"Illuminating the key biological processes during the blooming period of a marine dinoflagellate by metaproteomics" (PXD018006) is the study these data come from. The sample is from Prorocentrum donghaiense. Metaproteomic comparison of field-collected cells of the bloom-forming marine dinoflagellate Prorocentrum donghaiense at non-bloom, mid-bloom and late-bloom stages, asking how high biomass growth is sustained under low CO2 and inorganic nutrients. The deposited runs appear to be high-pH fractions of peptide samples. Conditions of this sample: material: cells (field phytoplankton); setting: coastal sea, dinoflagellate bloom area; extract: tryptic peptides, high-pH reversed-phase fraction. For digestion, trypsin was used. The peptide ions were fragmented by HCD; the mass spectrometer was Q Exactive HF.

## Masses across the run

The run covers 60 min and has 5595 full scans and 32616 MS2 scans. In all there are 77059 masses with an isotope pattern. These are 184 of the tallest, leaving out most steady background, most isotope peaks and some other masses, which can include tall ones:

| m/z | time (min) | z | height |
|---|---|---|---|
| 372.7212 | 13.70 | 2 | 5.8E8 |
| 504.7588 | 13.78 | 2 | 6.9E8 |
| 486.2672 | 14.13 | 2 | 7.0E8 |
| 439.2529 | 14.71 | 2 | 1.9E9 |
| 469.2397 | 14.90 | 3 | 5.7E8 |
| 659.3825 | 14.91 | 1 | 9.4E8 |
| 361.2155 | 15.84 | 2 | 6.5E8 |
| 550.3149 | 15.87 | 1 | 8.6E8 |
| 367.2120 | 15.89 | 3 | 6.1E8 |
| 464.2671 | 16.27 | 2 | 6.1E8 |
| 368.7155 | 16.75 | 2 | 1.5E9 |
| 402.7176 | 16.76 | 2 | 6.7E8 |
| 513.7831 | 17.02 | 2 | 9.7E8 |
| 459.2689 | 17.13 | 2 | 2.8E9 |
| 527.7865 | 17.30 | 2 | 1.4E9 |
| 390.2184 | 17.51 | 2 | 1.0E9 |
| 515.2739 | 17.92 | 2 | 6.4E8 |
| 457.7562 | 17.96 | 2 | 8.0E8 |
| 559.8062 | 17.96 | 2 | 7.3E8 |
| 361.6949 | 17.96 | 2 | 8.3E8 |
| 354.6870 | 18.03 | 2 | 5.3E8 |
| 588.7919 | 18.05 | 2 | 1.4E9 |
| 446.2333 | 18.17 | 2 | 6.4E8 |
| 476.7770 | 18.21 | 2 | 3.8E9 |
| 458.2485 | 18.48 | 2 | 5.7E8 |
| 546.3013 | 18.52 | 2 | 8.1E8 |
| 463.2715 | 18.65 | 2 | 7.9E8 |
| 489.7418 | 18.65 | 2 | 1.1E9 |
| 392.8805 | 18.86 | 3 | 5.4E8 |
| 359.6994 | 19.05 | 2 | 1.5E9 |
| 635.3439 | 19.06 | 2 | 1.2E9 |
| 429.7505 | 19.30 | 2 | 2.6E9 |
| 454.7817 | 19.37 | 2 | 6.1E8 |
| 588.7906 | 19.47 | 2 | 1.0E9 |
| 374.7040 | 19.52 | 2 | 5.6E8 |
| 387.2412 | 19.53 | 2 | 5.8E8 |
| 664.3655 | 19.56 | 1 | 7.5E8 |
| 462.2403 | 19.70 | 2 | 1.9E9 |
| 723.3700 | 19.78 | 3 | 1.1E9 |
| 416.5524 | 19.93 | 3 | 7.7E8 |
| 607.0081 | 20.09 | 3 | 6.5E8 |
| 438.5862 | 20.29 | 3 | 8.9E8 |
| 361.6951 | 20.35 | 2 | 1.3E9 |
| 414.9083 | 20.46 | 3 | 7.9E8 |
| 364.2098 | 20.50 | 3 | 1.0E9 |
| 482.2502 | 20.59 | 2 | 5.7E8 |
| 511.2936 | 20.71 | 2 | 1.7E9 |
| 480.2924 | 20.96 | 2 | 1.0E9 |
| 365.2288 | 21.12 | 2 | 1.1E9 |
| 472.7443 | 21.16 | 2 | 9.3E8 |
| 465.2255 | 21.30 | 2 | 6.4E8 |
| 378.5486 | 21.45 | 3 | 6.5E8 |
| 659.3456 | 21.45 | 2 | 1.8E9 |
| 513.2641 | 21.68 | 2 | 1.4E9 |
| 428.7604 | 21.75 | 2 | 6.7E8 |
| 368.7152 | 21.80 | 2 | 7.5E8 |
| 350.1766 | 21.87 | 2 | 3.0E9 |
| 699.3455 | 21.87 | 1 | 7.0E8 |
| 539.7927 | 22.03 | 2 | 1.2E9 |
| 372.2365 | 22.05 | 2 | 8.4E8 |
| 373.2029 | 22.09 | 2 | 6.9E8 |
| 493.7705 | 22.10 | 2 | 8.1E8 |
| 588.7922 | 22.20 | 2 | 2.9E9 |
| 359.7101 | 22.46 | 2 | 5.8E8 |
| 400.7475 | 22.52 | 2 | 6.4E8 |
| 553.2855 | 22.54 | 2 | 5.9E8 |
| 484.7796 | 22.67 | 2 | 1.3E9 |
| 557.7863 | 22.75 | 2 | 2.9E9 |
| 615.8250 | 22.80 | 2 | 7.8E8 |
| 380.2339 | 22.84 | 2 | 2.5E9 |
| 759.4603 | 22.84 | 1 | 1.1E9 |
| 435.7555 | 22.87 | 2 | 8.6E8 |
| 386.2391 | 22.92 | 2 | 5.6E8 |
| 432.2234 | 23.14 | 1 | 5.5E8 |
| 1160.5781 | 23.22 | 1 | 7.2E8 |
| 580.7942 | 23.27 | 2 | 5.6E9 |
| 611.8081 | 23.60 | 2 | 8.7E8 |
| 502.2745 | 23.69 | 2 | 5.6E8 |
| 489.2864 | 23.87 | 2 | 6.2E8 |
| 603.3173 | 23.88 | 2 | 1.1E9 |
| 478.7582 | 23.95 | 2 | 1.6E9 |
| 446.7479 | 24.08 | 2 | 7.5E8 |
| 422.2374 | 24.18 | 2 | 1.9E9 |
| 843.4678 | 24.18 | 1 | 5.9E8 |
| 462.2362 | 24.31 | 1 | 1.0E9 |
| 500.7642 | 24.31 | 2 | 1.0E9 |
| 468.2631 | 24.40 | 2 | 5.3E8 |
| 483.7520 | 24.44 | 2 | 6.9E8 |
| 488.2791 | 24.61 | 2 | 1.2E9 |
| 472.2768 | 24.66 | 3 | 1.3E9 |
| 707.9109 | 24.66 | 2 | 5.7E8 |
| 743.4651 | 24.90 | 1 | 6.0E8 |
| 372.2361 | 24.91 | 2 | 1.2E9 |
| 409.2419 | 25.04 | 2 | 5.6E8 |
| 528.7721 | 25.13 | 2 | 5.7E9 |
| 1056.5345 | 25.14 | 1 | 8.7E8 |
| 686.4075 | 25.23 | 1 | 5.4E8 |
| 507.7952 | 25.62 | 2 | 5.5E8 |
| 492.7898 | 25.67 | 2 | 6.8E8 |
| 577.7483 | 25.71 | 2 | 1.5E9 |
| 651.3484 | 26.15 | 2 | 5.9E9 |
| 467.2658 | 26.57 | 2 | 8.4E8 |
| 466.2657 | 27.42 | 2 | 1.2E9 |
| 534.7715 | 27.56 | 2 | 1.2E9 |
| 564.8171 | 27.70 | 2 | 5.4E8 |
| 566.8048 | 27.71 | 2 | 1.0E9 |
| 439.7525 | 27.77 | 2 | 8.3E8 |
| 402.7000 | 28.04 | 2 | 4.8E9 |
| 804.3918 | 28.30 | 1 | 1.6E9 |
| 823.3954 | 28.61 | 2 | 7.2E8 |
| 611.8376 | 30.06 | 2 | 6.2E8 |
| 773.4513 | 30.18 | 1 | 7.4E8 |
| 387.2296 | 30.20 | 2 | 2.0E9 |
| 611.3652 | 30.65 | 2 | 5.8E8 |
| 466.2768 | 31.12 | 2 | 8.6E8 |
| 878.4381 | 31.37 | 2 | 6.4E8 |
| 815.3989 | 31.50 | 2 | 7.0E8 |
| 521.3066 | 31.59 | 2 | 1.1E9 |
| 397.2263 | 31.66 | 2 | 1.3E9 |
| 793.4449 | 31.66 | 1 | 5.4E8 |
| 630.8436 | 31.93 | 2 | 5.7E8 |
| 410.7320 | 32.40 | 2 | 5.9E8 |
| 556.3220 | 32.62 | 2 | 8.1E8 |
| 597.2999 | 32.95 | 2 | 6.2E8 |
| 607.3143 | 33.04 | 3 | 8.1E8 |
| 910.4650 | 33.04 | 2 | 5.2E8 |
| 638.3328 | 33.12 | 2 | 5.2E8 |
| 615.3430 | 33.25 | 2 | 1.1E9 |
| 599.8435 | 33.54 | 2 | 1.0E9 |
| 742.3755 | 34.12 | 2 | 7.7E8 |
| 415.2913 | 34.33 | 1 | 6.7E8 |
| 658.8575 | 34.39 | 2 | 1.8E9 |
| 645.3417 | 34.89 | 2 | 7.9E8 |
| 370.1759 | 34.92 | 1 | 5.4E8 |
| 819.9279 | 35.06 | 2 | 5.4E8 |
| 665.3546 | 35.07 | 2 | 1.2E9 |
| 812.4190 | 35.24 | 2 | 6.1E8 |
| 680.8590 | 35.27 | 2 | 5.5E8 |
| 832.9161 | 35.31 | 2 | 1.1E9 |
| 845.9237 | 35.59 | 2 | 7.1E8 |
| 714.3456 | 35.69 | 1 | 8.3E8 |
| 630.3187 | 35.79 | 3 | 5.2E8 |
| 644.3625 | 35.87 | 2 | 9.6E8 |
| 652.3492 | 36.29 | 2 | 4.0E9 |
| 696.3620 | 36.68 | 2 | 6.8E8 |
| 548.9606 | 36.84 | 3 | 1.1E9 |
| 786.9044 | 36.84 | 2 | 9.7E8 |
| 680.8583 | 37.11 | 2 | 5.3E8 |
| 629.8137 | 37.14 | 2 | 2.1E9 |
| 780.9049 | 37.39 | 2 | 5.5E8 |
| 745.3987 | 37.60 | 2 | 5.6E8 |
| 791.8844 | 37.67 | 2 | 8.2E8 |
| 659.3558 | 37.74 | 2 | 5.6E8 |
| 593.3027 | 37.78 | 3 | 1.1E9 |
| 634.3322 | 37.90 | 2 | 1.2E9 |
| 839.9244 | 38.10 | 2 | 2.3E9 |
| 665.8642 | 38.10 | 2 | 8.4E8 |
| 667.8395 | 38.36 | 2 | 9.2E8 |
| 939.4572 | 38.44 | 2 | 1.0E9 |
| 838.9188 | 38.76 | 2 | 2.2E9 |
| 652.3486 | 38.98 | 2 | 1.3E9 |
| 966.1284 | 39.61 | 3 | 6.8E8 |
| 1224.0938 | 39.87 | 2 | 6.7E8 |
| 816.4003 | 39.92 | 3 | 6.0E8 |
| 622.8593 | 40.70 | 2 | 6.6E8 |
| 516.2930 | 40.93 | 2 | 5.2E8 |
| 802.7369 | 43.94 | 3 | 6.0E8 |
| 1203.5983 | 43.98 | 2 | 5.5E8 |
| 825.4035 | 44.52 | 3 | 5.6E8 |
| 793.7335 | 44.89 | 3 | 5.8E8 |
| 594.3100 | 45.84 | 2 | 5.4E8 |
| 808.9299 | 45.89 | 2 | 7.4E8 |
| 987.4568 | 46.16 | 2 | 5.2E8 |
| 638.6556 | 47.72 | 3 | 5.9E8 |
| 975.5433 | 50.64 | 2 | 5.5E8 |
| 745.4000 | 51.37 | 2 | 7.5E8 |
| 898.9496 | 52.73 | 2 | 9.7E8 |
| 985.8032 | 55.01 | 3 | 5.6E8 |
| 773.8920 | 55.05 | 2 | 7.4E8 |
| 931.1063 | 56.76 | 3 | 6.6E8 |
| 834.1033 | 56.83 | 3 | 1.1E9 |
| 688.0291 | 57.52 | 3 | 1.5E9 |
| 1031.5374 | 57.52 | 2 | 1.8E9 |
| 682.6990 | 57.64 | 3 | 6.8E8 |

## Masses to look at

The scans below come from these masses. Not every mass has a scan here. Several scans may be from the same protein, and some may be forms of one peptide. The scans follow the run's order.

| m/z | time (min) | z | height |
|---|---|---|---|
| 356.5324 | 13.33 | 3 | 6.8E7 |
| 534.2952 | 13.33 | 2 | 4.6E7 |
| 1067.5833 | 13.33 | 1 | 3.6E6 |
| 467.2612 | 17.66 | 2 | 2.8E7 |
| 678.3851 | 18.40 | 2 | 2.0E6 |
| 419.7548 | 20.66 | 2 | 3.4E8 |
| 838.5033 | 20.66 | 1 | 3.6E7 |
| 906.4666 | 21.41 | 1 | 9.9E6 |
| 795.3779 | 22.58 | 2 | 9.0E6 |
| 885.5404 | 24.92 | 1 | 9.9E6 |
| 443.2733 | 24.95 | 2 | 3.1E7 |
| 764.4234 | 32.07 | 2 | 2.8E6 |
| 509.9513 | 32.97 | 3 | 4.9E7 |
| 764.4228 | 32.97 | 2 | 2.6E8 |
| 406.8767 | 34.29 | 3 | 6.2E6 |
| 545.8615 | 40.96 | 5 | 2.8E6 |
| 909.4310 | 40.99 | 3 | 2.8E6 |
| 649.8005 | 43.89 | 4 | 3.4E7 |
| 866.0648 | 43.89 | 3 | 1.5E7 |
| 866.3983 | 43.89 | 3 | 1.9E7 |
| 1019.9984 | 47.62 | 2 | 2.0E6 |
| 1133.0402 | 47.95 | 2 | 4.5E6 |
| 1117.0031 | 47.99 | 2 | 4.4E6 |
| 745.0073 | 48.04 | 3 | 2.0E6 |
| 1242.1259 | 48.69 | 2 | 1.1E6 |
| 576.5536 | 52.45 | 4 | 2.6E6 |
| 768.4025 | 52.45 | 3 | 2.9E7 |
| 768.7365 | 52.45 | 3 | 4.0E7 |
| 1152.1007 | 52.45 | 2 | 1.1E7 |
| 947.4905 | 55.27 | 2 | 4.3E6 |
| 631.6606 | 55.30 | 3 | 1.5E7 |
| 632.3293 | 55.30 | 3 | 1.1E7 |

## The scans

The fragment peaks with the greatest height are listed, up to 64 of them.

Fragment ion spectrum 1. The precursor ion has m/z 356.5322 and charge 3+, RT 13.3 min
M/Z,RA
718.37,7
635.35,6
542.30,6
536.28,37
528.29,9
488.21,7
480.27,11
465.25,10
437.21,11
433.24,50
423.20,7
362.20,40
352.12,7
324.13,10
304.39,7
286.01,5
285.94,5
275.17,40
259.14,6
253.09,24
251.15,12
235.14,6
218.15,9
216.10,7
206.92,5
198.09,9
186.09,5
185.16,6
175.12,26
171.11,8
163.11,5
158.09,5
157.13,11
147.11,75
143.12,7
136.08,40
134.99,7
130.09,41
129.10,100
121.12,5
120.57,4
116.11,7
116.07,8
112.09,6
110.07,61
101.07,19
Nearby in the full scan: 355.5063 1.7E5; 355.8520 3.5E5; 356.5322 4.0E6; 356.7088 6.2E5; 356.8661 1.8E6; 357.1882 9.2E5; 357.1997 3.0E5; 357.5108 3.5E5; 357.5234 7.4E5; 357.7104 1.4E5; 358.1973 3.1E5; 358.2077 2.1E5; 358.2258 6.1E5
Hits:
1) VLHDAVASGAK	0.99
Protein: Uncharacterized protein (PCOR1329_LOCUS39480, A0ABN9TJC8, Prorocentrum cordatum)
Fragment assignments:
Imm-H	110.07
y1-H2O+	129.10
y1-NH3+	130.09
AV-CO internal	143.12
y1+	147.11
AV internal	171.11
a2+	185.16
ASG-H2O internal	198.09
ASG internal	216.10
y2+	218.15
LH internal	251.15
HD internal	253.09
y3+	275.17
HDA internal	324.13
y4+	362.20
HDAV internal	423.20
y5+	433.24
LHDA internal	437.21
b4+	465.25
b5+	536.28
b6+	635.35
y8+	718.37

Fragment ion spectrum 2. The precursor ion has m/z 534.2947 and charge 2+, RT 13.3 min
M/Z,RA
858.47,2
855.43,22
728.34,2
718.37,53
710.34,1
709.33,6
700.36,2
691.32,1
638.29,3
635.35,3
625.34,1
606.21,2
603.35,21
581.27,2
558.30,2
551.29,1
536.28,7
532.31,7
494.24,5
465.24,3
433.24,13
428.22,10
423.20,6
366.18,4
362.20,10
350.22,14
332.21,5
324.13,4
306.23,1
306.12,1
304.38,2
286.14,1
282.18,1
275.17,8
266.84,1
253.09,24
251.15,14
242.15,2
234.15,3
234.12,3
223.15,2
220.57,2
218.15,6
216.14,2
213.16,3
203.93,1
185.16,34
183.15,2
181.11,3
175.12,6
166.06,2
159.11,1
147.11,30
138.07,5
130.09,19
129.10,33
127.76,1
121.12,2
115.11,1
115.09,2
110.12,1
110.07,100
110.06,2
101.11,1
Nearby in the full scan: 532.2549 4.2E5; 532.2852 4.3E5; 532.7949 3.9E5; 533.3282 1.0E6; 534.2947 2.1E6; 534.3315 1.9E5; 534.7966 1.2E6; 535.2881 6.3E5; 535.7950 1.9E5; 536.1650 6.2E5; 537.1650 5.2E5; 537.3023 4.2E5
Same neutral mass as scan 1, at another charge and at about the same time. The peaks in common include scan 1's b5+, b6+, y1+, y2+, y3+, y4+, y5+ and y8+.
Hits:
1) VLHDAVASGAK	0.99
Protein: Uncharacterized protein (PCOR1329_LOCUS39480, A0ABN9TJC8, Prorocentrum cordatum)
Fragment assignments:
Imm-K	101.11
Imm-H	110.07
y1-H2O+	129.10
y1-NH3+	130.09
y1+	147.11
a2+	185.16
b2+	213.16
y2+	218.15
LH-CO internal	223.15
AVA internal	242.15
LH internal	251.15
HD internal	253.09
y3+	275.17
DAV internal	286.14
HDA internal	324.13
b3-H2O+	332.21
b3+	350.22
y4+	362.20
LHD internal	366.18
HDAV internal	423.20
y9++	428.22
y5+	433.24
b4+	465.24
y6+	532.31
b5+	536.28
y7+	603.35
b6+	635.35
y8-H2O+	700.36
y8+	718.37
y9+	855.43

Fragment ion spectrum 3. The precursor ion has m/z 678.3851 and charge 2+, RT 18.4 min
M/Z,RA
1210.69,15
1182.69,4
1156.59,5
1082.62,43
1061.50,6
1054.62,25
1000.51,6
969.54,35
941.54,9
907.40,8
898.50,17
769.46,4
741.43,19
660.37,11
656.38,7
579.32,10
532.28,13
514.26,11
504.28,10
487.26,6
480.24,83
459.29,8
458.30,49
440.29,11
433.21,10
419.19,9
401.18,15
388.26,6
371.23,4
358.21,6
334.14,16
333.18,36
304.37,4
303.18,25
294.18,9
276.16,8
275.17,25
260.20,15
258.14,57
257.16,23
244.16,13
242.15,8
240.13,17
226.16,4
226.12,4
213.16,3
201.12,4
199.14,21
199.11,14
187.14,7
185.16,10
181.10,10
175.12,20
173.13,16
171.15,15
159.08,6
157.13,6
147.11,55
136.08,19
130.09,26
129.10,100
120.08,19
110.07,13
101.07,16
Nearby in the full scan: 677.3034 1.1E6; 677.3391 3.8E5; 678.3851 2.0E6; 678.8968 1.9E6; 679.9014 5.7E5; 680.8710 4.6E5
Hits: no peptide assigned

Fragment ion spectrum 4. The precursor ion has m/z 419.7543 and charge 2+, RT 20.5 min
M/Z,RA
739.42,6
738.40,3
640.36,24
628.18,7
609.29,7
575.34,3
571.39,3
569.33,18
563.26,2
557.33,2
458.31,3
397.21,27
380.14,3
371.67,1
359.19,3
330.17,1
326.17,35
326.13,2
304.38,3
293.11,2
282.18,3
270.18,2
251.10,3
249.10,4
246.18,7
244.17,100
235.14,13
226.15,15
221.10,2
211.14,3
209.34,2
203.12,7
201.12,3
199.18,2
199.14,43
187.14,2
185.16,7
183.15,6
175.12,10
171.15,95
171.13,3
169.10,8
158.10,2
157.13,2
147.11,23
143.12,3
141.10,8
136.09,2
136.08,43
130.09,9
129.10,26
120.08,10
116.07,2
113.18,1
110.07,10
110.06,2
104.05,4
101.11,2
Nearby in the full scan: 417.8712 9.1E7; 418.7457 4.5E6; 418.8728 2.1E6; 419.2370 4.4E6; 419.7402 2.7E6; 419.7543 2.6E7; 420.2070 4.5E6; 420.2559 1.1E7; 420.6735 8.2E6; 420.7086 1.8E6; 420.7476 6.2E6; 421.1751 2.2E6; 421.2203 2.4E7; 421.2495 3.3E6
Hits:
1) VVAPLDPK	0.98
Protein: Tudor-knot domain-containing protein (PCOR1329_LOCUS38817, A0ABN9TGN2, Prorocentrum cordatum)
Fragment assignments:
Imm-K	101.11
y1-H2O+	129.10
y1-NH3+	130.09
AP-CO internal	141.10
y1+	147.11
AP internal	169.10
a2+	171.15
PL-CO internal	183.15
b2+	199.14
PL internal	211.14
y2-H2O+	226.15
y2+	244.17
b3+	270.18
APL internal	282.18
PLD internal	326.17
y3+	359.19
APLD internal	397.21
y5+	569.33
y6+	640.36

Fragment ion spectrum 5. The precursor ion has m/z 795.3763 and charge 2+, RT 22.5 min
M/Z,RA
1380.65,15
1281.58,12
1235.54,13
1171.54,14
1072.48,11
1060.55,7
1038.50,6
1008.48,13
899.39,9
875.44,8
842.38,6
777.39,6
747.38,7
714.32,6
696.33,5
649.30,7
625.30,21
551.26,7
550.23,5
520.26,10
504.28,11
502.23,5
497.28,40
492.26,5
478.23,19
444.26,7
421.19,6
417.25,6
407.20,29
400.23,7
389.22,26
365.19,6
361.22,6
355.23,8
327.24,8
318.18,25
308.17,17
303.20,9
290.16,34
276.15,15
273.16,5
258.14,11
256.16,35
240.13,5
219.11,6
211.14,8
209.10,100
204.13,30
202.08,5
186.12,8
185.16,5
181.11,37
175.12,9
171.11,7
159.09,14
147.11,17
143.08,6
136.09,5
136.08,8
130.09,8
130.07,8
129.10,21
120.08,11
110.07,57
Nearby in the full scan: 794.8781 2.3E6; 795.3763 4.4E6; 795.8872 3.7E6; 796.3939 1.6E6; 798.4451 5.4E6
Hits:
1) HAVGGEYGAGWSNVGK selected as M+1	0.99
Protein: Uncharacterized protein (PCOR1329_LOCUS39480, A0ABN9TJC8, Prorocentrum cordatum)
Fragment assignments:
Imm-H	110.07
y1-H2O+	129.10
y1-NH3+	130.09
Imm-Y	136.08
y1+	147.11
Imm-W	159.09
AV internal	171.11
a2+	181.11
y2-H2O+	186.12
SN internal	202.08
y2+	204.13
b2+	209.10
b3-H2O+	290.16
y3+	303.20
b3+	308.17
b4+	365.19
y4+	417.25
y5+	504.28
b6+	551.26
b7+	714.32
y7+	747.38
b9+	842.38
y9+	875.44
b10+	899.39
y10+	1038.50
y13+	1281.58
y14+	1380.65

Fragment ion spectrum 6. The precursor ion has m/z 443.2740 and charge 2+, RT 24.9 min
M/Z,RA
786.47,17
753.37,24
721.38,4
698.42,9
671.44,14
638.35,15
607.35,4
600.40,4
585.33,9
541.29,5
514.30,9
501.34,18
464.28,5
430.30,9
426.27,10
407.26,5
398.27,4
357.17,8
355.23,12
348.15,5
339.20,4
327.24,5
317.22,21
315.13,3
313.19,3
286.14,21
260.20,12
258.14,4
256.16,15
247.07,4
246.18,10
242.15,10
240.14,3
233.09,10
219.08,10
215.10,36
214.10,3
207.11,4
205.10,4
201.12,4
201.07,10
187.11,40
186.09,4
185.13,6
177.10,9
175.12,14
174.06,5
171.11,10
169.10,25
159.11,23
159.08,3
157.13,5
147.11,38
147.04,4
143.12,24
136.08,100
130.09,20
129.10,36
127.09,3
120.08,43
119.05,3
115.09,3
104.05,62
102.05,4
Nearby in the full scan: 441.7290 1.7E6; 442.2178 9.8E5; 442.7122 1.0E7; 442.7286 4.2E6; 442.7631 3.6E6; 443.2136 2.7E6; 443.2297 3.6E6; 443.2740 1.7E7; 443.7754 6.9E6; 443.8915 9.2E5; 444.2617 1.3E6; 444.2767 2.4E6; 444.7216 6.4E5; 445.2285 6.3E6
Hits:
1) VDAVALAVK	0.99
Protein: Uncharacterized protein (PCOR1329_LOCUS9042, A0ABN9Q8V2, Prorocentrum cordatum)
Fragment assignments:
y1-H2O+	129.10
y1-NH3+	130.09
y1+	147.11
a2+	187.11
b2+	215.10
AVA internal	242.15
y2+	246.18
ALA internal	256.16
a3+	258.14
b3+	286.14
y3+	317.22
AVAL internal	355.23
DAVA internal	357.17
y4+	430.30
y5+	501.34
y6+	600.40
y7+	671.44
y8+	786.47

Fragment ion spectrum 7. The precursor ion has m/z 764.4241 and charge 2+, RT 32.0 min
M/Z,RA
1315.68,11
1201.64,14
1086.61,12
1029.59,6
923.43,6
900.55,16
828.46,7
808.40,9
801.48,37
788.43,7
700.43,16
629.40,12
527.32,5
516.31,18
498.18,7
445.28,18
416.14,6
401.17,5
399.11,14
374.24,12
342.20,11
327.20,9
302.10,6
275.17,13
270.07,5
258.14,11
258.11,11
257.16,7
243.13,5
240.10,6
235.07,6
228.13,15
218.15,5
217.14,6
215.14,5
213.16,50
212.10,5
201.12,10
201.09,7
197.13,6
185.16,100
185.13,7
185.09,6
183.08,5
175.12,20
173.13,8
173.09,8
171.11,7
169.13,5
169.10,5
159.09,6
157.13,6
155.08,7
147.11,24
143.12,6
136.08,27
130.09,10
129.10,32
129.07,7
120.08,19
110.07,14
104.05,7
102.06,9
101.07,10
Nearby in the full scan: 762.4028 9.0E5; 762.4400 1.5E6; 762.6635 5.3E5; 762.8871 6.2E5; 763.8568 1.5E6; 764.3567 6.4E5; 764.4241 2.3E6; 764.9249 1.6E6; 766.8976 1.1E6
Hits:
1) VINDGEVTALAAVQK	0.99
Protein: a variant or close relative of Tudor-knot domain-containing protein (PCOR1329_LOCUS38817, A0ABN9TGN2, Prorocentrum cordatum)
Fragment assignments:
Imm-Q	101.07
Imm-E	102.06
y1-H2O+	129.10
y1-NH3+	130.09
AV-CO internal	143.12
y1+	147.11
TA-H2O internal	155.08
AL-CO internal	157.13
AV internal	171.11
TA internal	173.09
VT-CO internal	173.13
AL internal	185.13
a2+	185.16
VT internal	201.12
b2+	213.16
IN internal	228.13
y2-H2O+	257.16
y2-NH3+	258.14
y2+	275.17
DGE internal	302.10
b3+	327.20
y3+	374.24
DGEV internal	401.17
NDGE internal	416.14
y4+	445.28
y5+	516.31
y6+	629.40
y7+	700.43
y8+	801.48
y9+	900.55
y10+	1029.59
y11+	1086.61
y12+	1201.64
y13+	1315.68

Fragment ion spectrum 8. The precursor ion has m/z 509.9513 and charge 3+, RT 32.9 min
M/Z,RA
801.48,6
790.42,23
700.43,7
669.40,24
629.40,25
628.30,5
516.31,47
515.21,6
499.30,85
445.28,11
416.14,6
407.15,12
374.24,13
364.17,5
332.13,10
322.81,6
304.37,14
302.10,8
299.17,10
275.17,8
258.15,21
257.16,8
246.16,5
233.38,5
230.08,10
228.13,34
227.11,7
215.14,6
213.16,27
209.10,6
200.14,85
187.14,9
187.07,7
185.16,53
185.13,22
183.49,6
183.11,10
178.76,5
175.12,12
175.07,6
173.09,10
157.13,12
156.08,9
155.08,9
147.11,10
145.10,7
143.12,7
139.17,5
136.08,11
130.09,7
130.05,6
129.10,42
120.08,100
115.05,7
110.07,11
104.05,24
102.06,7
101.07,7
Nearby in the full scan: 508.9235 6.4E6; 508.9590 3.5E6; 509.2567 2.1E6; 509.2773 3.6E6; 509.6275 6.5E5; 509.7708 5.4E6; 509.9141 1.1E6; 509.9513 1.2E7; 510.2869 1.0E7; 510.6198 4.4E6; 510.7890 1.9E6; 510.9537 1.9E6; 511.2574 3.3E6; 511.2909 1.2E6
Same neutral mass as scan 7, at another charge. Recurring here: scan 7's y1+, y2+, y3+, y4+, y5+, y6+, y7+ and y8+.
Hits:
1) VINDGEVTALAAVQK	0.99
Protein: a variant or close relative of Tudor-knot domain-containing protein (PCOR1329_LOCUS38817, A0ABN9TGN2, Prorocentrum cordatum)
Fragment assignments:
Imm-Q	101.07
Imm-E	102.06
y1-H2O+	129.10
y1-NH3+	130.09
y1+	147.11
a2+	185.16
b2+	213.16
y2-H2O+	257.16
y2-NH3+	258.15
y2+	275.17
AVQ internal	299.17
DGE internal	302.10
y3+	374.24
NDGE internal	416.14
y4+	445.28
y5+	516.31
b6+	628.30
y6+	629.40
y7+	700.43
y8+	801.48

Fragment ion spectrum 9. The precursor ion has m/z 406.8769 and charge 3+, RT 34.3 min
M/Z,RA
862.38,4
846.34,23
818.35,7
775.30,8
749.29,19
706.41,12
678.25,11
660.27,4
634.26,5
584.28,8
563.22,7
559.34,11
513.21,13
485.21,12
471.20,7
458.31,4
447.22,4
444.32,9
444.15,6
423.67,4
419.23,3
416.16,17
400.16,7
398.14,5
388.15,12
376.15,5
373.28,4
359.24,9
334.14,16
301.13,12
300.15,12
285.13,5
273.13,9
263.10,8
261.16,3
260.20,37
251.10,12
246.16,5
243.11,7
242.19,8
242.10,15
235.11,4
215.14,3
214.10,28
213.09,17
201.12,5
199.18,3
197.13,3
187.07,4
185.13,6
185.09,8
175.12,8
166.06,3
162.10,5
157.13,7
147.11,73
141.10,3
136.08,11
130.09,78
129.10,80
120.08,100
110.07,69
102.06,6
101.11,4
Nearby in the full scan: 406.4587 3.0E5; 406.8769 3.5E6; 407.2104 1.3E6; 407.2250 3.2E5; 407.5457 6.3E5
Hits:
1) PDYHFDAILK	0.99
Protein: Tudor-knot domain-containing protein (PCOR1329_LOCUS38817, A0ABN9TGN2, Prorocentrum cordatum)
Fragment assignments:
Imm-K	101.11
Imm-H	110.07
Imm-F	120.08
y1-H2O+	129.10
y1-NH3+	130.09
Imm-Y	136.08
y1+	147.11
AI-CO internal	157.13
a2+	185.09
AI internal	185.13
DA internal	187.07
b2+	213.09
FD-CO internal	235.11
y2-H2O+	242.19
y2+	260.20
FD internal	263.10
YH-CO internal	273.13
HF internal	285.13
DAI internal	300.15
YH internal	301.13
FDA internal	334.14
y3+	373.28
b3+	376.15
b6++	388.15
HFD internal	400.16
DYH internal	416.16
b7++	423.67
y4+	444.32
FDAI internal	447.22
HFDA internal	471.20
a4+	485.21
b4+	513.21
y5+	559.34
DYHF internal	563.22
b5+	660.27
y6+	706.41
b6+	775.30
a7+	818.35
b7+	846.34

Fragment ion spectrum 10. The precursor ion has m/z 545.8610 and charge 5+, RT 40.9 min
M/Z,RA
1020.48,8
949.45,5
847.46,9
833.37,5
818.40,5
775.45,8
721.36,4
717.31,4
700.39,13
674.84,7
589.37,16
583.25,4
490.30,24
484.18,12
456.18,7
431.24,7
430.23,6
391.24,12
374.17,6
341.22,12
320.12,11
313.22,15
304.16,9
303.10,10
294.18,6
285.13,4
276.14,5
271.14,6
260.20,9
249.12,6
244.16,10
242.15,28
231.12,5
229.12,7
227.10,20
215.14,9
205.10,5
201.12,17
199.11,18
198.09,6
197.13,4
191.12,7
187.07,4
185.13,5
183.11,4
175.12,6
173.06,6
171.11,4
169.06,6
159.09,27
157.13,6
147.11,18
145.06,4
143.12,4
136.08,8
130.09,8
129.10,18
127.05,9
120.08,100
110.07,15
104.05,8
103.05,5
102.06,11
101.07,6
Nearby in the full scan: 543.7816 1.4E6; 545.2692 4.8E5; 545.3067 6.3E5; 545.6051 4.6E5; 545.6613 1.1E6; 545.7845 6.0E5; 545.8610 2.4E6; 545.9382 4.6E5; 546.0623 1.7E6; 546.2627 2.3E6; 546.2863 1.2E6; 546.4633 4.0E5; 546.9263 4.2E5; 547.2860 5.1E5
Hits:
1) KVLTEEFPEFAGMQFHTADDHFK selected as M+1	0.90
Protein: Tudor-knot domain-containing protein (PCOR1329_LOCUS38817, A0ABN9TGN2, Prorocentrum cordatum)
Fragment assignments:
Imm-Q	101.07
Imm-E	102.06
Imm-M	104.05
Imm-H	110.07
Imm-F	120.08
y1-H2O+	129.10
y1-NH3+	130.09
y1+	147.11
FAG internal	276.14
y2+	294.18
EFP internal	374.17
y3+	431.24
b12++	674.84
b6+	700.39
y12++	717.31
y7+	833.37
b7+	847.46

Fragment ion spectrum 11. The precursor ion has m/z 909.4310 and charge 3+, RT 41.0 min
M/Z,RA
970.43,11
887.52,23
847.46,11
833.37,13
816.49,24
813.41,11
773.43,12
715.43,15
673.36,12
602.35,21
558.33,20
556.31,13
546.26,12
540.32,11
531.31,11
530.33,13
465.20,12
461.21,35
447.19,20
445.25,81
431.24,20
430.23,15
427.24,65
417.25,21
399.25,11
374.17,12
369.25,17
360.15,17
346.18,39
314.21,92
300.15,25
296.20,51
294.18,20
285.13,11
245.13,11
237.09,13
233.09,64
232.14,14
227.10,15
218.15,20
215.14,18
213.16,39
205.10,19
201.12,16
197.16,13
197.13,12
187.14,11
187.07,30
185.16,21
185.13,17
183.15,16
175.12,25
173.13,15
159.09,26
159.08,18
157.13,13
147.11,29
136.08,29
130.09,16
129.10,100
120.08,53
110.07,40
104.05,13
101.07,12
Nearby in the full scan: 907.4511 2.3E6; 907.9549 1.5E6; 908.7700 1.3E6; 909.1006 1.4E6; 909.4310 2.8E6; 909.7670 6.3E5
Hits: unassigned

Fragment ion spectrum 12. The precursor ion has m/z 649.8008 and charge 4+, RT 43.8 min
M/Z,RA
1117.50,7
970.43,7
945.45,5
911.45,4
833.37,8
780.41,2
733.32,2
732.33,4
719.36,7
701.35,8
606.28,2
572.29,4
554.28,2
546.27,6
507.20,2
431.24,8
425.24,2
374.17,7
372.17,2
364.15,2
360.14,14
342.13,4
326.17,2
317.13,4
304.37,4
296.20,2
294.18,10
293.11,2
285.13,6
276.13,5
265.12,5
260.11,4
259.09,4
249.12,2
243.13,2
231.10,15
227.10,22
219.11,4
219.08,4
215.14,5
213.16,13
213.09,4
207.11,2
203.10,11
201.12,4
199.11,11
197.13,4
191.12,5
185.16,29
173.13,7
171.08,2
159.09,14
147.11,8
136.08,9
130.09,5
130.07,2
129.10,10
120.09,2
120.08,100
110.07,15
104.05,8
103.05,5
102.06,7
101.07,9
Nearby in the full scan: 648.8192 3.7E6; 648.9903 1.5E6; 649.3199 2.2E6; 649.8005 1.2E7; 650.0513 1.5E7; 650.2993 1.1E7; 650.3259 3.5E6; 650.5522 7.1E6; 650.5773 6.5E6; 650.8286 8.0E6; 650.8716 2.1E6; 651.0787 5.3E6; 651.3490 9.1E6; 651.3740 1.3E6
Hits:
1) VLTEEFPEFAGMQFHTADDHFK	0.99
Protein: Tudor-knot domain-containing protein (PCOR1329_LOCUS38817, A0ABN9TGN2, Prorocentrum cordatum)
Fragment assignments:
Imm-Q	101.07
Imm-E	102.06
Imm-M	104.05
Imm-H	110.07
Imm-F	120.08
y1-H2O+	129.10
y1-NH3+	130.09
y1+	147.11
a2+	185.16
FA-CO internal	191.12
LT-H2O internal	197.13
PE-CO internal	199.11
TE-CO internal	203.10
TE-H2O internal	213.09
b2+	213.16
LT internal	215.14
FA internal	219.11
PE internal	227.10
TE internal	231.10
EE internal	259.09
MQ internal	260.11
QF internal	276.13
FH internal	285.13
y2+	294.18
b3-H2O+	296.20
GMQ internal	317.13
TEE-H2O internal	342.13
TEE internal	360.14
EFP internal	374.17
b4-H2O+	425.24
y3+	431.24
TEEF internal	507.20
y4+	546.27
b5-H2O+	554.28
b5+	572.29
b6-H2O+	701.35
b6+	719.36
y6+	732.33
y7+	833.37
b8+	945.45
y8+	970.43
y9+	1117.50

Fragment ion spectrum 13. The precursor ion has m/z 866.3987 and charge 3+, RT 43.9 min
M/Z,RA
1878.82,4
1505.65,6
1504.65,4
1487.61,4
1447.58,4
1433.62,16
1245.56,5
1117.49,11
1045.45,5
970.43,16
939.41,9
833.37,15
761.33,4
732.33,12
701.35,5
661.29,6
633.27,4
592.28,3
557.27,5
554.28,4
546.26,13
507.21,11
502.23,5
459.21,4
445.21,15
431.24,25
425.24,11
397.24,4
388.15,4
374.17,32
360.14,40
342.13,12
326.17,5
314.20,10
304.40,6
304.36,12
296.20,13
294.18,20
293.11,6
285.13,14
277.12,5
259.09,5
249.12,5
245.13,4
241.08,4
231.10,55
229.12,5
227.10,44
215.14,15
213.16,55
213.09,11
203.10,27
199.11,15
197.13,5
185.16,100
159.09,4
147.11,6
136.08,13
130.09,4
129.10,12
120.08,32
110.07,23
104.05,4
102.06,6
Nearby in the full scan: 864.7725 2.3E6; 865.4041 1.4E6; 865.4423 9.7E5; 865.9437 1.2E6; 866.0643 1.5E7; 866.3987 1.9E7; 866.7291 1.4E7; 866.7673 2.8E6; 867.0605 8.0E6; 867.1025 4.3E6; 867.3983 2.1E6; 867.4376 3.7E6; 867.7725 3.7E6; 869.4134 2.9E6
Hits:
1) VLTEEFPEFAGMQFHTADDHFK selected as M+1	0.99
Protein: Tudor-knot domain-containing protein (PCOR1329_LOCUS38817, A0ABN9TGN2, Prorocentrum cordatum)
Fragment assignments:
Imm-E	102.06
Imm-M	104.05
Imm-H	110.07
Imm-F	120.08
y1-H2O+	129.10
y1-NH3+	130.09
y1+	147.11
a2+	185.16
LT-H2O internal	197.13
PE-CO internal	199.11
TE-CO internal	203.10
TE-H2O internal	213.09
b2+	213.16
LT internal	215.14
PE internal	227.10
TE internal	231.10
EE-H2O internal	241.08
FP internal	245.13
EF-CO internal	249.12
EE internal	259.09
EF internal	277.12
FH internal	285.13
y2+	294.18
b3-H2O+	296.20
b3+	314.20
TEE-H2O internal	342.13
TEE internal	360.14
EFP internal	374.17
b4-H2O+	425.24
y3+	431.24
PEFA internal	445.21
PEFAG internal	502.23
TEEF internal	507.21
y4+	546.26
b5-H2O+	554.28
PEFAGM internal	633.27
y5+	661.29
b6-H2O+	701.35
y6+	732.33
y7+	833.37
y16++	939.41
y8+	970.43
y9+	1117.49
y10+	1245.56
y12+	1433.62
y13-NH3+	1487.61
y13+	1504.65
y13+ iso1	1505.65

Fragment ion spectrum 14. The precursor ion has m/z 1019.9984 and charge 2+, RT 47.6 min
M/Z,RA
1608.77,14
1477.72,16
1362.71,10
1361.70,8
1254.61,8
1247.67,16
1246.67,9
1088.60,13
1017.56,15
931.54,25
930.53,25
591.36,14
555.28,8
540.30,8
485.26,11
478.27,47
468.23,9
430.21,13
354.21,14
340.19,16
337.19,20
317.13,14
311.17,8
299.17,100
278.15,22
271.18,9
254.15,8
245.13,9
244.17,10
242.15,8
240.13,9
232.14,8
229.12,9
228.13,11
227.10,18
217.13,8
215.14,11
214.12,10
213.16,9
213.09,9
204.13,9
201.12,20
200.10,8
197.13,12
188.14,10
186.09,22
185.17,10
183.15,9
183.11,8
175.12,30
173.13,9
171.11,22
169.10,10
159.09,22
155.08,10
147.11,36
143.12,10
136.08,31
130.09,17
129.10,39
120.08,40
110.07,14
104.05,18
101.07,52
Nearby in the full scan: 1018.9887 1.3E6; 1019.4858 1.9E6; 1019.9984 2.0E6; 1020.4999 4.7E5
Hits:
1) AAGN[+0.9840]LDLETDDLLAAWHGR	0.25
2) AAGNLDLETDDLLAAWHGR selected as M+1	0.10
3) GGAGEERPERDRDQRPGR selected as M+1	0.10
Protein: Dynein regulatory complex protein 10 (PCOR1329_LOCUS56066, A0ABN9VAS9, Prorocentrum cordatum), if the peptide is right
Fragment assignments (first sequence):
Imm-H	110.07
Imm-W	159.09
y1+	175.12
b3+	200.10
y2+	232.14
y4+	555.28
y11+	1254.61

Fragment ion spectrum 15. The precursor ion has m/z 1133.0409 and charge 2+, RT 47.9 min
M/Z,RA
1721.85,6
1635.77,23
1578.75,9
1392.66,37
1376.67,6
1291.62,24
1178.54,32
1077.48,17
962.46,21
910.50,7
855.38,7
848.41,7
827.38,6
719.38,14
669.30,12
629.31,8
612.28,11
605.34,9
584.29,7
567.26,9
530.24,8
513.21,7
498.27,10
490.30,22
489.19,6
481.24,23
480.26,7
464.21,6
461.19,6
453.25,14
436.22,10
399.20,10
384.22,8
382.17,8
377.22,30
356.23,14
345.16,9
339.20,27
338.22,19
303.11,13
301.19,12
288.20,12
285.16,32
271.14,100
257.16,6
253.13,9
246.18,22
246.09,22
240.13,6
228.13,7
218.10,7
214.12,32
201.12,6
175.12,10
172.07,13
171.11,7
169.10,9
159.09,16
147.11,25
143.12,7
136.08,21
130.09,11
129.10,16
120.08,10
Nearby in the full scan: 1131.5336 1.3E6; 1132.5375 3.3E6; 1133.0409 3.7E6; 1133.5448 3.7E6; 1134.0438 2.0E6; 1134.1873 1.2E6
Hits:
1) VNGINMGWTLTDNENDLMVK selected as M+1	0.99
Protein: Ketoreductase domain-containing protein (PCOR1329_LOCUS58396, A0ABN9VJS7, Prorocentrum cordatum)
Fragment assignments:
y1-H2O+	129.10
y1-NH3+	130.09
GI-CO internal	143.12
y1+	147.11
Imm-W	159.09
GI internal	171.11
NG internal	172.07
b2+	214.12
NM-CO internal	218.10
IN internal	228.13
NM internal	246.09
y2+	246.18
b3-H2O+	253.13
b3+	271.14
NGI internal	285.16
NMG internal	303.11
GWT internal	345.16
a4+	356.23
y3+	377.22
b4+	384.22
NGIN internal	399.20
b5-H2O+	480.26
b5-NH3+	481.24
NMGW internal	489.19
y4+	490.30
b5+	498.27
y5+	605.34
b6-NH3+	612.28
b6+	629.31
b7-NH3+	669.30
y6+	719.38
y7+	848.41
b8-NH3+	855.38
y8+	962.46
y9+	1077.48
y10+	1178.54
y11+	1291.62
y12+	1392.66
y13+	1578.75
y14+	1635.77

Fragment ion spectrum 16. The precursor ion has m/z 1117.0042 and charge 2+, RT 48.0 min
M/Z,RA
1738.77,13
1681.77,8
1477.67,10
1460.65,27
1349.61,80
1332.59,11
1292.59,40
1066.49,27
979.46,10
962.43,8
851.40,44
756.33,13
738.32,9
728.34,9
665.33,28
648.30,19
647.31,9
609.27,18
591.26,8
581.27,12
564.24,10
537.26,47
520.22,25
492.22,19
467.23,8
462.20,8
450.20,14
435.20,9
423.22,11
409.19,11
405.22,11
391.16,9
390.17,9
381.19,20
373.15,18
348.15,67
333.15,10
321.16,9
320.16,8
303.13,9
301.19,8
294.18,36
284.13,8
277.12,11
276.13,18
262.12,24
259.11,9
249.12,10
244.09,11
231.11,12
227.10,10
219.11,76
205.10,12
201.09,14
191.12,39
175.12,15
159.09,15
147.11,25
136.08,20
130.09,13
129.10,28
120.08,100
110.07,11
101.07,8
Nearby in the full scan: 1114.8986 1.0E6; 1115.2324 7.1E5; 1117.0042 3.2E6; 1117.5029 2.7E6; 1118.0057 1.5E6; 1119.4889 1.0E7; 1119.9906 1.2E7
Hits:
1) FAEFGGFQGPESQWQNEFK	0.99
Protein: EF-hand domain-containing protein (PCOR1329_LOCUS39136, A0ABN9THK6, Prorocentrum cordatum)
Fragment assignments:
Imm-Q	101.07
Imm-F	120.08
y1-H2O+	129.10
y1-NH3+	130.09
y1+	147.11
Imm-W	159.09
a2+	191.12
AE internal	201.09
FG internal	205.10
b2+	219.11
PE internal	227.10
NE internal	244.09
EF-CO internal	249.12
EF-H2O internal	259.11
FGG internal	262.12
FQ internal	276.13
EF internal	277.12
y2+	294.18
a3+	320.16
GFQ internal	333.15
b3+	348.15
NEF-H2O internal	373.15
GGFQ internal	390.17
NEF internal	391.16
FGGF internal	409.19
y3+	423.22
y4+	537.26
a6+	581.27
b6-H2O+	591.26
b6+	609.27
y5-H2O+	647.31
y5-NH3+	648.30
y5+	665.33
a7+	728.34
b7-H2O+	738.32
b7+	756.33
y6+	851.40
y7-NH3+	962.43
y7+	979.46
y8+	1066.49
y10+	1292.59
y11-NH3+	1332.59
y11+	1349.61
y12-NH3+	1460.65
y12+	1477.67
y14+	1681.77
y15+	1738.77

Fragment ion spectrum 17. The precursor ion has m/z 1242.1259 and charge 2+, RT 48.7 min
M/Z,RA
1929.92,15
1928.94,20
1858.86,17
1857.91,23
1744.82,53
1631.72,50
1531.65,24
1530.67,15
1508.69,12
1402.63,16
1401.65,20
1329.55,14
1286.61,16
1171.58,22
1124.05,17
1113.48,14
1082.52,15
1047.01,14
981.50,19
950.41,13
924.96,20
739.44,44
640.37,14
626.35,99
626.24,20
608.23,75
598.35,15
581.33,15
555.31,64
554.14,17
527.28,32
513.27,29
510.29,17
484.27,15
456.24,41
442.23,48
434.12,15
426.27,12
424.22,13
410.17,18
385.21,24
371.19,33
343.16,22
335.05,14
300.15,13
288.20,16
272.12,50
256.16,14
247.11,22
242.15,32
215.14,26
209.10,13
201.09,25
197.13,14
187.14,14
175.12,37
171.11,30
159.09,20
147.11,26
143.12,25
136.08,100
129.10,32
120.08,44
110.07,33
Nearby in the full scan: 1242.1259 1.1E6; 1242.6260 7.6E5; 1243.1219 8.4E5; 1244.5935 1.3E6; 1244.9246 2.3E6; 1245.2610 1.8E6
Hits:
1) AVAEALAIITEDDNREHLM[+15.9949]ATIA	0.99
Protein: Dynein regulatory complex protein 10 (PCOR1329_LOCUS56066, A0ABN9VAS9, Prorocentrum cordatum)
Fragment assignments:
Imm-H	110.07
a2+	143.12
b2+	171.11
b3+	242.15
ALA internal	256.16
AEA internal	272.12
VAE internal	300.15
b4+	371.19
AEAL internal	385.21
b5-H2O+	424.22
b5+	442.23
b6+	555.31
a7+	598.35
b7+	626.35
b8+	739.44
b17++	924.96
b18++	981.50
y10+	1171.58
y11+	1286.61
y12+	1401.65
y13+	1530.67
y14+	1631.72
y15+	1744.82
y16+	1857.91
y17+	1928.94

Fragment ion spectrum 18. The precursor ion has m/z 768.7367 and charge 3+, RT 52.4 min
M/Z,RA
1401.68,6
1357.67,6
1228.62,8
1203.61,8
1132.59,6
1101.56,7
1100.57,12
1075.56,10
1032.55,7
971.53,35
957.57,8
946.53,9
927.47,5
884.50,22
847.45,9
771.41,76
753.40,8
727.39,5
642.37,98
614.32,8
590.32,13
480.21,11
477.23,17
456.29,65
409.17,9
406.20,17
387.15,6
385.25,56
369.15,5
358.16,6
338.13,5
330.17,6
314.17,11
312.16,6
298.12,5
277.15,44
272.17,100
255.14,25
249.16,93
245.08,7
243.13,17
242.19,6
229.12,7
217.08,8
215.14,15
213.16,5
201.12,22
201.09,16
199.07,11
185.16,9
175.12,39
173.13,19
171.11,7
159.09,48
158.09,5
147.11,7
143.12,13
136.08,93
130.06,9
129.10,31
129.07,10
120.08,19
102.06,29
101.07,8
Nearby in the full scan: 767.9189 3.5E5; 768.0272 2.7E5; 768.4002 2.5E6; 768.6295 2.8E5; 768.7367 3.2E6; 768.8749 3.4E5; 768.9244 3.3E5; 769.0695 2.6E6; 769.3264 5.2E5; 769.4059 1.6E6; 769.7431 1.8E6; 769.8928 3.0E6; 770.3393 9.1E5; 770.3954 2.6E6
Hits:
1) YLEAVKEVADAETLEWALPR selected as M+1	0.99
Protein: a variant or close relative of Tudor-knot domain-containing protein (PCOR1329_LOCUS38817, A0ABN9TGN2, Prorocentrum cordatum)
Fragment assignments:
Imm-E	102.06
Imm-Y	136.08
AV-CO internal	143.12
y1-NH3+	158.09
Imm-W	159.09
AV internal	171.11
y1+	175.12
EA internal	201.09
EV-CO internal	201.12
TL internal	215.14
EV internal	229.12
LE internal	243.13
a2+	249.16
y2-NH3+	255.14
y2+	272.17
b2+	277.15
LEA internal	314.17
y3+	385.25
b3+	406.20
y4+	456.29
b4+	477.23
y5+	642.37
y6-H2O+	753.40
y6+	771.41
y7+	884.50
b13-H2O+	1401.68

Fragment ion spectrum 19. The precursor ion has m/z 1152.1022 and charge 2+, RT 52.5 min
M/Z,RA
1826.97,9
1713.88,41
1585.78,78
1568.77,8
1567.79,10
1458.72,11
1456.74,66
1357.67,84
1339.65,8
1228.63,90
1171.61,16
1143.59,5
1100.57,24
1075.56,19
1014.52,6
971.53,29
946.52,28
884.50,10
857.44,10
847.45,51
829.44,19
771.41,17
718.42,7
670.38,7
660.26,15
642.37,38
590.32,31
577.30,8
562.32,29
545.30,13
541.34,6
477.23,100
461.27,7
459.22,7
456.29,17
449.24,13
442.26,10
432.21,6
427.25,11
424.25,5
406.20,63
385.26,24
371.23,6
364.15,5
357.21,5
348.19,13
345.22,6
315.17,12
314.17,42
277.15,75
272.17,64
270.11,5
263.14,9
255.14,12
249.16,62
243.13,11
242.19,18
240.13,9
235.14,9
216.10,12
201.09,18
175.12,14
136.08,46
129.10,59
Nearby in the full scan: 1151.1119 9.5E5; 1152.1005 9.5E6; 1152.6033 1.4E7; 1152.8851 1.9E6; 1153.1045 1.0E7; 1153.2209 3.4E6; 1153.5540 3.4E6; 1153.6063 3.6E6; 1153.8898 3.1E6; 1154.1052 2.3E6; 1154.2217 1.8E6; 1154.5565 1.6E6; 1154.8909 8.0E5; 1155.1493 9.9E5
Hits:
1) YLEAVKEVADAETLEWALPR	0.99
Protein: a variant or close relative of Tudor-knot domain-containing protein (PCOR1329_LOCUS38817, A0ABN9TGN2, Prorocentrum cordatum)
Fragment assignments:
Imm-Y	136.08
y1+	175.12
a2+	249.16
y2-NH3+	255.14
y2+	272.17
b2+	277.15
LEA internal	314.17
VKE internal	357.21
y3+	385.26
b3+	406.20
a4+	449.24
y4+	456.29
b4-H2O+	459.22
b4+	477.23
y5+	642.37
y6+	771.41
y7+	884.50
b11-H2O+	1171.61
y16+	1826.97

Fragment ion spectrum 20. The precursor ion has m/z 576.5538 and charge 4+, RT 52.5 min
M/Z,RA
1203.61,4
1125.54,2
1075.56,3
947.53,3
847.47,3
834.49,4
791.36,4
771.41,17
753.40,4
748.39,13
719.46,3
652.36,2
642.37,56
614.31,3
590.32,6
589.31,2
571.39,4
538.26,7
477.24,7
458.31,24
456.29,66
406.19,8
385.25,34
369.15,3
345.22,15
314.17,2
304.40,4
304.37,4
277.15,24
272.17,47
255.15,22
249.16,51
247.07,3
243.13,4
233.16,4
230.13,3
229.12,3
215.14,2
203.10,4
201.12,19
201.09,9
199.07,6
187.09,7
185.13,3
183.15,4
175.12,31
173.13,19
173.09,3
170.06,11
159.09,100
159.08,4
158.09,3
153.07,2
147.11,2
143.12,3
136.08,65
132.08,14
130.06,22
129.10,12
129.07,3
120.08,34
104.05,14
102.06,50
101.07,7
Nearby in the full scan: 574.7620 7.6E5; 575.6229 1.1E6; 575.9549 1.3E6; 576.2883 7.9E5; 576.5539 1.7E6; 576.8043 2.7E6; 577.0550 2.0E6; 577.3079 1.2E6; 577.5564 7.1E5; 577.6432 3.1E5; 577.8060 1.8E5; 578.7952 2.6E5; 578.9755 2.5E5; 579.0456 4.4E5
The same neutral mass as scan 19, in a different charge state and at about the same time. Recurring here: that scan's b3+, b4+, y1+, y2+, y3+, y4+, y5+ and y6+.
Hits:
1) YLEAVKEVADAETLEWALPR	0.90
Protein: a variant or close relative of Tudor-knot domain-containing protein (PCOR1329_LOCUS38817, A0ABN9TGN2, Prorocentrum cordatum)
Fragment assignments:
Imm-E	102.06
Imm-Y	136.08
y1-NH3+	158.09
Imm-W	159.09
EA-CO internal	173.09
y1+	175.12
AL internal	185.13
EA internal	201.09
EV-CO internal	201.12
TL internal	215.14
EV internal	229.12
LE internal	243.13
a2+	249.16
y2-NH3+	255.15
y2+	272.17
b2+	277.15
LEA internal	314.17
y3+	385.25
b3+	406.19
y4+	456.29
b4+	477.24
y5+	642.37
y6-H2O+	753.40
y6+	771.41

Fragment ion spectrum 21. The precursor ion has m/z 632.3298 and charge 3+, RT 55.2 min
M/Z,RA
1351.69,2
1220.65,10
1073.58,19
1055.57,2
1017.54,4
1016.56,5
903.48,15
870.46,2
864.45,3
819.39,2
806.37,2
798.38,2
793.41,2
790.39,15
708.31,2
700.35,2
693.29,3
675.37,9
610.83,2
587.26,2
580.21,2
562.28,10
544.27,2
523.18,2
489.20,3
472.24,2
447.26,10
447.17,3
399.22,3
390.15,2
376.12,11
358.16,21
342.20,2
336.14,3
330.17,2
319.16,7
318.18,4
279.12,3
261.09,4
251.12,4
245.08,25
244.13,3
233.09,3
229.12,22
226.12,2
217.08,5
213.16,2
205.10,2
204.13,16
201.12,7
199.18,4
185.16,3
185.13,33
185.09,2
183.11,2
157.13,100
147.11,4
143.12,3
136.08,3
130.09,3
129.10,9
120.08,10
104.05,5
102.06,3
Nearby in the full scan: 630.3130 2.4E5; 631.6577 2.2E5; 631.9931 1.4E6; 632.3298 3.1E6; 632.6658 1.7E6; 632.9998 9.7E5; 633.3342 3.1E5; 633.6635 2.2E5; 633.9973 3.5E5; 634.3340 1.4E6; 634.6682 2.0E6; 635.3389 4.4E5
Hits:
1) AIIDEMFGLLDIDKDGK selected as M+2	0.99
Protein: EF-hand domain-containing protein (PCOR1329_LOCUS39136, A0ABN9THK6, Prorocentrum cordatum)
Fragment assignments:
Imm-E	102.06
Imm-M	104.05
Imm-F	120.08
y1-H2O+	129.10
y1-NH3+	130.09
y1+	147.11
a2+	157.13
b2+	185.13
ID-CO internal	201.12
y2+	204.13
FG internal	205.10
DE-CO internal	217.08
ID internal	229.12
EM-CO internal	233.09
DK internal	244.13
DE internal	245.08
MF-CO internal	251.12
EM internal	261.09
MF internal	279.12
FGL internal	318.18
y3+	319.16
MFG internal	336.14
IID internal	342.20
IDE internal	358.16
DEM internal	376.12
GLLD internal	399.22
y4+	447.26
DIDK internal	472.24
IDEM internal	489.20
DEMF internal	523.18
y5-H2O+	544.27
y5+	562.28
y11++	610.83
y6+	675.37
y7+	790.39
y14++	798.38
y8+	903.48
y9+	1016.56
y10-H2O+	1055.57
y10+	1073.58
y11+	1220.65
y12+	1351.69

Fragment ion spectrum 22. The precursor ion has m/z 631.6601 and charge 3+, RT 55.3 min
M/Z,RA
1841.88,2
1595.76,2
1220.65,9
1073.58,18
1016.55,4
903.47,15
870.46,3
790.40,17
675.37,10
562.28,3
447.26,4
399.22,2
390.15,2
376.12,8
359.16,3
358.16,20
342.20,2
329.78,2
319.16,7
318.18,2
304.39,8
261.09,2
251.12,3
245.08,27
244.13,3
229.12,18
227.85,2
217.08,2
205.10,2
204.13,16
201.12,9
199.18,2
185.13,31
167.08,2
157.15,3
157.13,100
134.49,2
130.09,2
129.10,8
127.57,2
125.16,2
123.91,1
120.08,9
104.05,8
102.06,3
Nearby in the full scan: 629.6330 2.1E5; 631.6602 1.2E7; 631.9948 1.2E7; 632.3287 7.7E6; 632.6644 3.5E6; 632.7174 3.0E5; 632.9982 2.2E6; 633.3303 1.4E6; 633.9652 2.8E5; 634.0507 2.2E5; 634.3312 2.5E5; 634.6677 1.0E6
Hits:
1) AIIDEMFGLLDIDKDGK	0.99
Protein: EF-hand domain-containing protein (PCOR1329_LOCUS39136, A0ABN9THK6, Prorocentrum cordatum)
Fragment assignments:
Imm-E	102.06
Imm-M	104.05
Imm-F	120.08
y1-H2O+	129.10
y1-NH3+	130.09
a2+	157.13
b2+	185.13
ID-CO internal	201.12
y2+	204.13
FG internal	205.10
DE-CO internal	217.08
ID internal	229.12
DK internal	244.13
DE internal	245.08
EM internal	261.09
FGL internal	318.18
y3+	319.16
IID internal	342.20
IDE internal	358.16
DKD internal	359.16
DEM internal	376.12
GLLD internal	399.22
y4+	447.26
y5+	562.28
y6+	675.37
y7+	790.40
y8+	903.47
y10+	1073.58
y11+	1220.65
y14+	1595.76

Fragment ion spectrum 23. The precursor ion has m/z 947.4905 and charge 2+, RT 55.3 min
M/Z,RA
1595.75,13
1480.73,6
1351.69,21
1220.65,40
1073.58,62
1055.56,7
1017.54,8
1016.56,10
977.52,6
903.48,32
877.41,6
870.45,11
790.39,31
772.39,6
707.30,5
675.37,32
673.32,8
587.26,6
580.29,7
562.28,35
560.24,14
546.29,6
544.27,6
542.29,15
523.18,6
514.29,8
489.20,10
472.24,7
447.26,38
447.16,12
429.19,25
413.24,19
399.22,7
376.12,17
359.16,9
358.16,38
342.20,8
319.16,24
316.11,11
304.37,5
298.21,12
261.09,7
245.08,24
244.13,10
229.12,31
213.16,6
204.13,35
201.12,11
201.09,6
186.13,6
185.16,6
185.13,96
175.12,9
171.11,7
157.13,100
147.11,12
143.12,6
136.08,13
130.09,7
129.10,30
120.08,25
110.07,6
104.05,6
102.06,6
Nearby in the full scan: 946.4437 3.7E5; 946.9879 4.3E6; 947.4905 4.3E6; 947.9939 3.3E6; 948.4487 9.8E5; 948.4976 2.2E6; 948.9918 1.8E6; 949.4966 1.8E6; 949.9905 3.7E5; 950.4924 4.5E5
Hits:
1) AIIDEMFGLLDIDKDGK selected as M+1	0.99
Protein: EF-hand domain-containing protein (PCOR1329_LOCUS39136, A0ABN9THK6, Prorocentrum cordatum)
Fragment assignments:
Imm-E	102.06
Imm-M	104.05
Imm-F	120.08
y1-H2O+	129.10
y1-NH3+	130.09
GL-CO internal	143.12
y1+	147.11
a2+	157.13
GL internal	171.11
b2+	185.13
b2+ iso1	186.13
ID-CO internal	201.12
y2+	204.13
ID internal	229.12
DK internal	244.13
DE internal	245.08
EM internal	261.09
b3+	298.21
y3+	319.16
IID internal	342.20
IDE internal	358.16
DKD internal	359.16
DEM internal	376.12
GLLD internal	399.22
b4+	413.24
y4+	447.26
DIDK internal	472.24
IDEM internal	489.20
DEMF internal	523.18
b5+	542.29
y5-H2O+	544.27
y5+	562.28
b6+	673.32
y6+	675.37
y7-H2O+	772.39
y7+	790.39
b8+	877.41
y8+	903.48
y9+	1016.56
y10-H2O+	1055.56
y10+	1073.58
y11+	1220.65
y12+	1351.69
y13+	1480.73
y14+	1595.75

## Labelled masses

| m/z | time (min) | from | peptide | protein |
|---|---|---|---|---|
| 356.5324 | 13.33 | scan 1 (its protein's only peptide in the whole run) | VLHDAVASGAK | Uncharacterized protein (A0ABN9TJC8) (rests on one peptide) |
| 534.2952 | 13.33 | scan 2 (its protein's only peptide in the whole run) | VLHDAVASGAK | Uncharacterized protein (A0ABN9TJC8) (rests on one peptide) |
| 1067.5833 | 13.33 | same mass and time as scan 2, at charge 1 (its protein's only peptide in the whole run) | VLHDAVASGAK | Uncharacterized protein (A0ABN9TJC8) (rests on one peptide) |
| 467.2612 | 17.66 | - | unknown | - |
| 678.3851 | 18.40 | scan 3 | unknown | - |
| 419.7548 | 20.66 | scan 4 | VVAPLDPK | Tudor-knot domain-containing protein (A0ABN9TGN2) |
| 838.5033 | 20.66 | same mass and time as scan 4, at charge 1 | VVAPLDPK | Tudor-knot domain-containing protein (A0ABN9TGN2) |
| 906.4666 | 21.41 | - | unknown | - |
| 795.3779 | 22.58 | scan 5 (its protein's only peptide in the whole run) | HAVGGEYGAGWSNVGK selected as M+1 | Uncharacterized protein (A0ABN9TJC8) (rests on one peptide) |
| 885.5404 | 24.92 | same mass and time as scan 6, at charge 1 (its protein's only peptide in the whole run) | VDAVALAVK | Uncharacterized protein (A0ABN9Q8V2) (rests on one peptide) |
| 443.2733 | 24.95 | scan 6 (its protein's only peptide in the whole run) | VDAVALAVK | Uncharacterized protein (A0ABN9Q8V2) (rests on one peptide) |
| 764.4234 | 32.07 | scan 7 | VINDGEVTALAAVQK | a variant or close relative of Tudor-knot domain-containing protein (A0ABN9TGN2) |
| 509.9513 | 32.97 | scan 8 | VINDGEVTALAAVQK | a variant or close relative of Tudor-knot domain-containing protein (A0ABN9TGN2) |
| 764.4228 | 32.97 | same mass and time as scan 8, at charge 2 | VINDGEVTALAAVQK | a variant or close relative of Tudor-knot domain-containing protein (A0ABN9TGN2) |
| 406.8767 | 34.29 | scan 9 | PDYHFDAILK | Tudor-knot domain-containing protein (A0ABN9TGN2) |
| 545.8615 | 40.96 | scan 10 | KVLTEEFPEFAGMQFHTADDHFK selected as M+1 | Tudor-knot domain-containing protein (A0ABN9TGN2) |
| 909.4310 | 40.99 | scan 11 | unknown | - |
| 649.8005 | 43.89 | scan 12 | VLTEEFPEFAGMQFHTADDHFK | Tudor-knot domain-containing protein (A0ABN9TGN2) |
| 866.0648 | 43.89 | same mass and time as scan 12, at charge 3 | VLTEEFPEFAGMQFHTADDHFK | Tudor-knot domain-containing protein (A0ABN9TGN2) |
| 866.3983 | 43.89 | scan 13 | VLTEEFPEFAGMQFHTADDHFK selected as M+1 | Tudor-knot domain-containing protein (A0ABN9TGN2) |
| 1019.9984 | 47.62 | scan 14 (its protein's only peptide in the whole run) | AAGN[+0.9840]LDLETDDLLAAWHGR (only a guess) | Dynein regulatory complex protein 10 (A0ABN9VAS9), if the peptide is right (rests on one peptide) |
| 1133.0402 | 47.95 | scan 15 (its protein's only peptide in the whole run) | VNGINMGWTLTDNENDLMVK selected as M+1 | Ketoreductase domain-containing protein (A0ABN9VJS7) (rests on one peptide) |
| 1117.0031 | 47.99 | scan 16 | FAEFGGFQGPESQWQNEFK | EF-hand domain-containing protein (A0ABN9THK6) |
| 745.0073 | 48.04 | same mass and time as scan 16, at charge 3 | FAEFGGFQGPESQWQNEFK | EF-hand domain-containing protein (A0ABN9THK6) |
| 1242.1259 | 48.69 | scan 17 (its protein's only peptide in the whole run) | AVAEALAIITEDDNREHLM[+15.9949]ATIA | Dynein regulatory complex protein 10 (A0ABN9VAS9) (rests on one peptide) |
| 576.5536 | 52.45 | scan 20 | YLEAVKEVADAETLEWALPR | a variant or close relative of Tudor-knot domain-containing protein (A0ABN9TGN2) |
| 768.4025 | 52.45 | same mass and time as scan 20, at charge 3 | YLEAVKEVADAETLEWALPR | a variant or close relative of Tudor-knot domain-containing protein (A0ABN9TGN2) |
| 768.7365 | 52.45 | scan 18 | YLEAVKEVADAETLEWALPR selected as M+1 | a variant or close relative of Tudor-knot domain-containing protein (A0ABN9TGN2) |
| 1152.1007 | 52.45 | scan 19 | YLEAVKEVADAETLEWALPR | a variant or close relative of Tudor-knot domain-containing protein (A0ABN9TGN2) |
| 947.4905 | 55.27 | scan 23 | AIIDEMFGLLDIDKDGK selected as M+1 | EF-hand domain-containing protein (A0ABN9THK6) |
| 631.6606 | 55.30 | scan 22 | AIIDEMFGLLDIDKDGK | EF-hand domain-containing protein (A0ABN9THK6) |
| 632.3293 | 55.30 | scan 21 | AIIDEMFGLLDIDKDGK selected as M+2 | EF-hand domain-containing protein (A0ABN9THK6) |

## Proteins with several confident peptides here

- Scans 1, 2 and 5: 2 peptides of Uncharacterized protein (PCOR1329_LOCUS39480, A0ABN9TJC8, Prorocentrum cordatum). These scans cover residues 60-70 and 135-150 of its 175 residues.
- Scans 4, 7, 8, 9, 10, 12, 13, 18, 19 and 20: 6 peptides of Tudor-knot domain-containing protein (PCOR1329_LOCUS38817, A0ABN9TGN2, Prorocentrum cordatum) or of its close relatives.
- Scans 16, 21, 22 and 23: 2 peptides of EF-hand domain-containing protein (PCOR1329_LOCUS39136, A0ABN9THK6, Prorocentrum cordatum). These scans cover residues 524-542 and 730-746 of its 824 residues.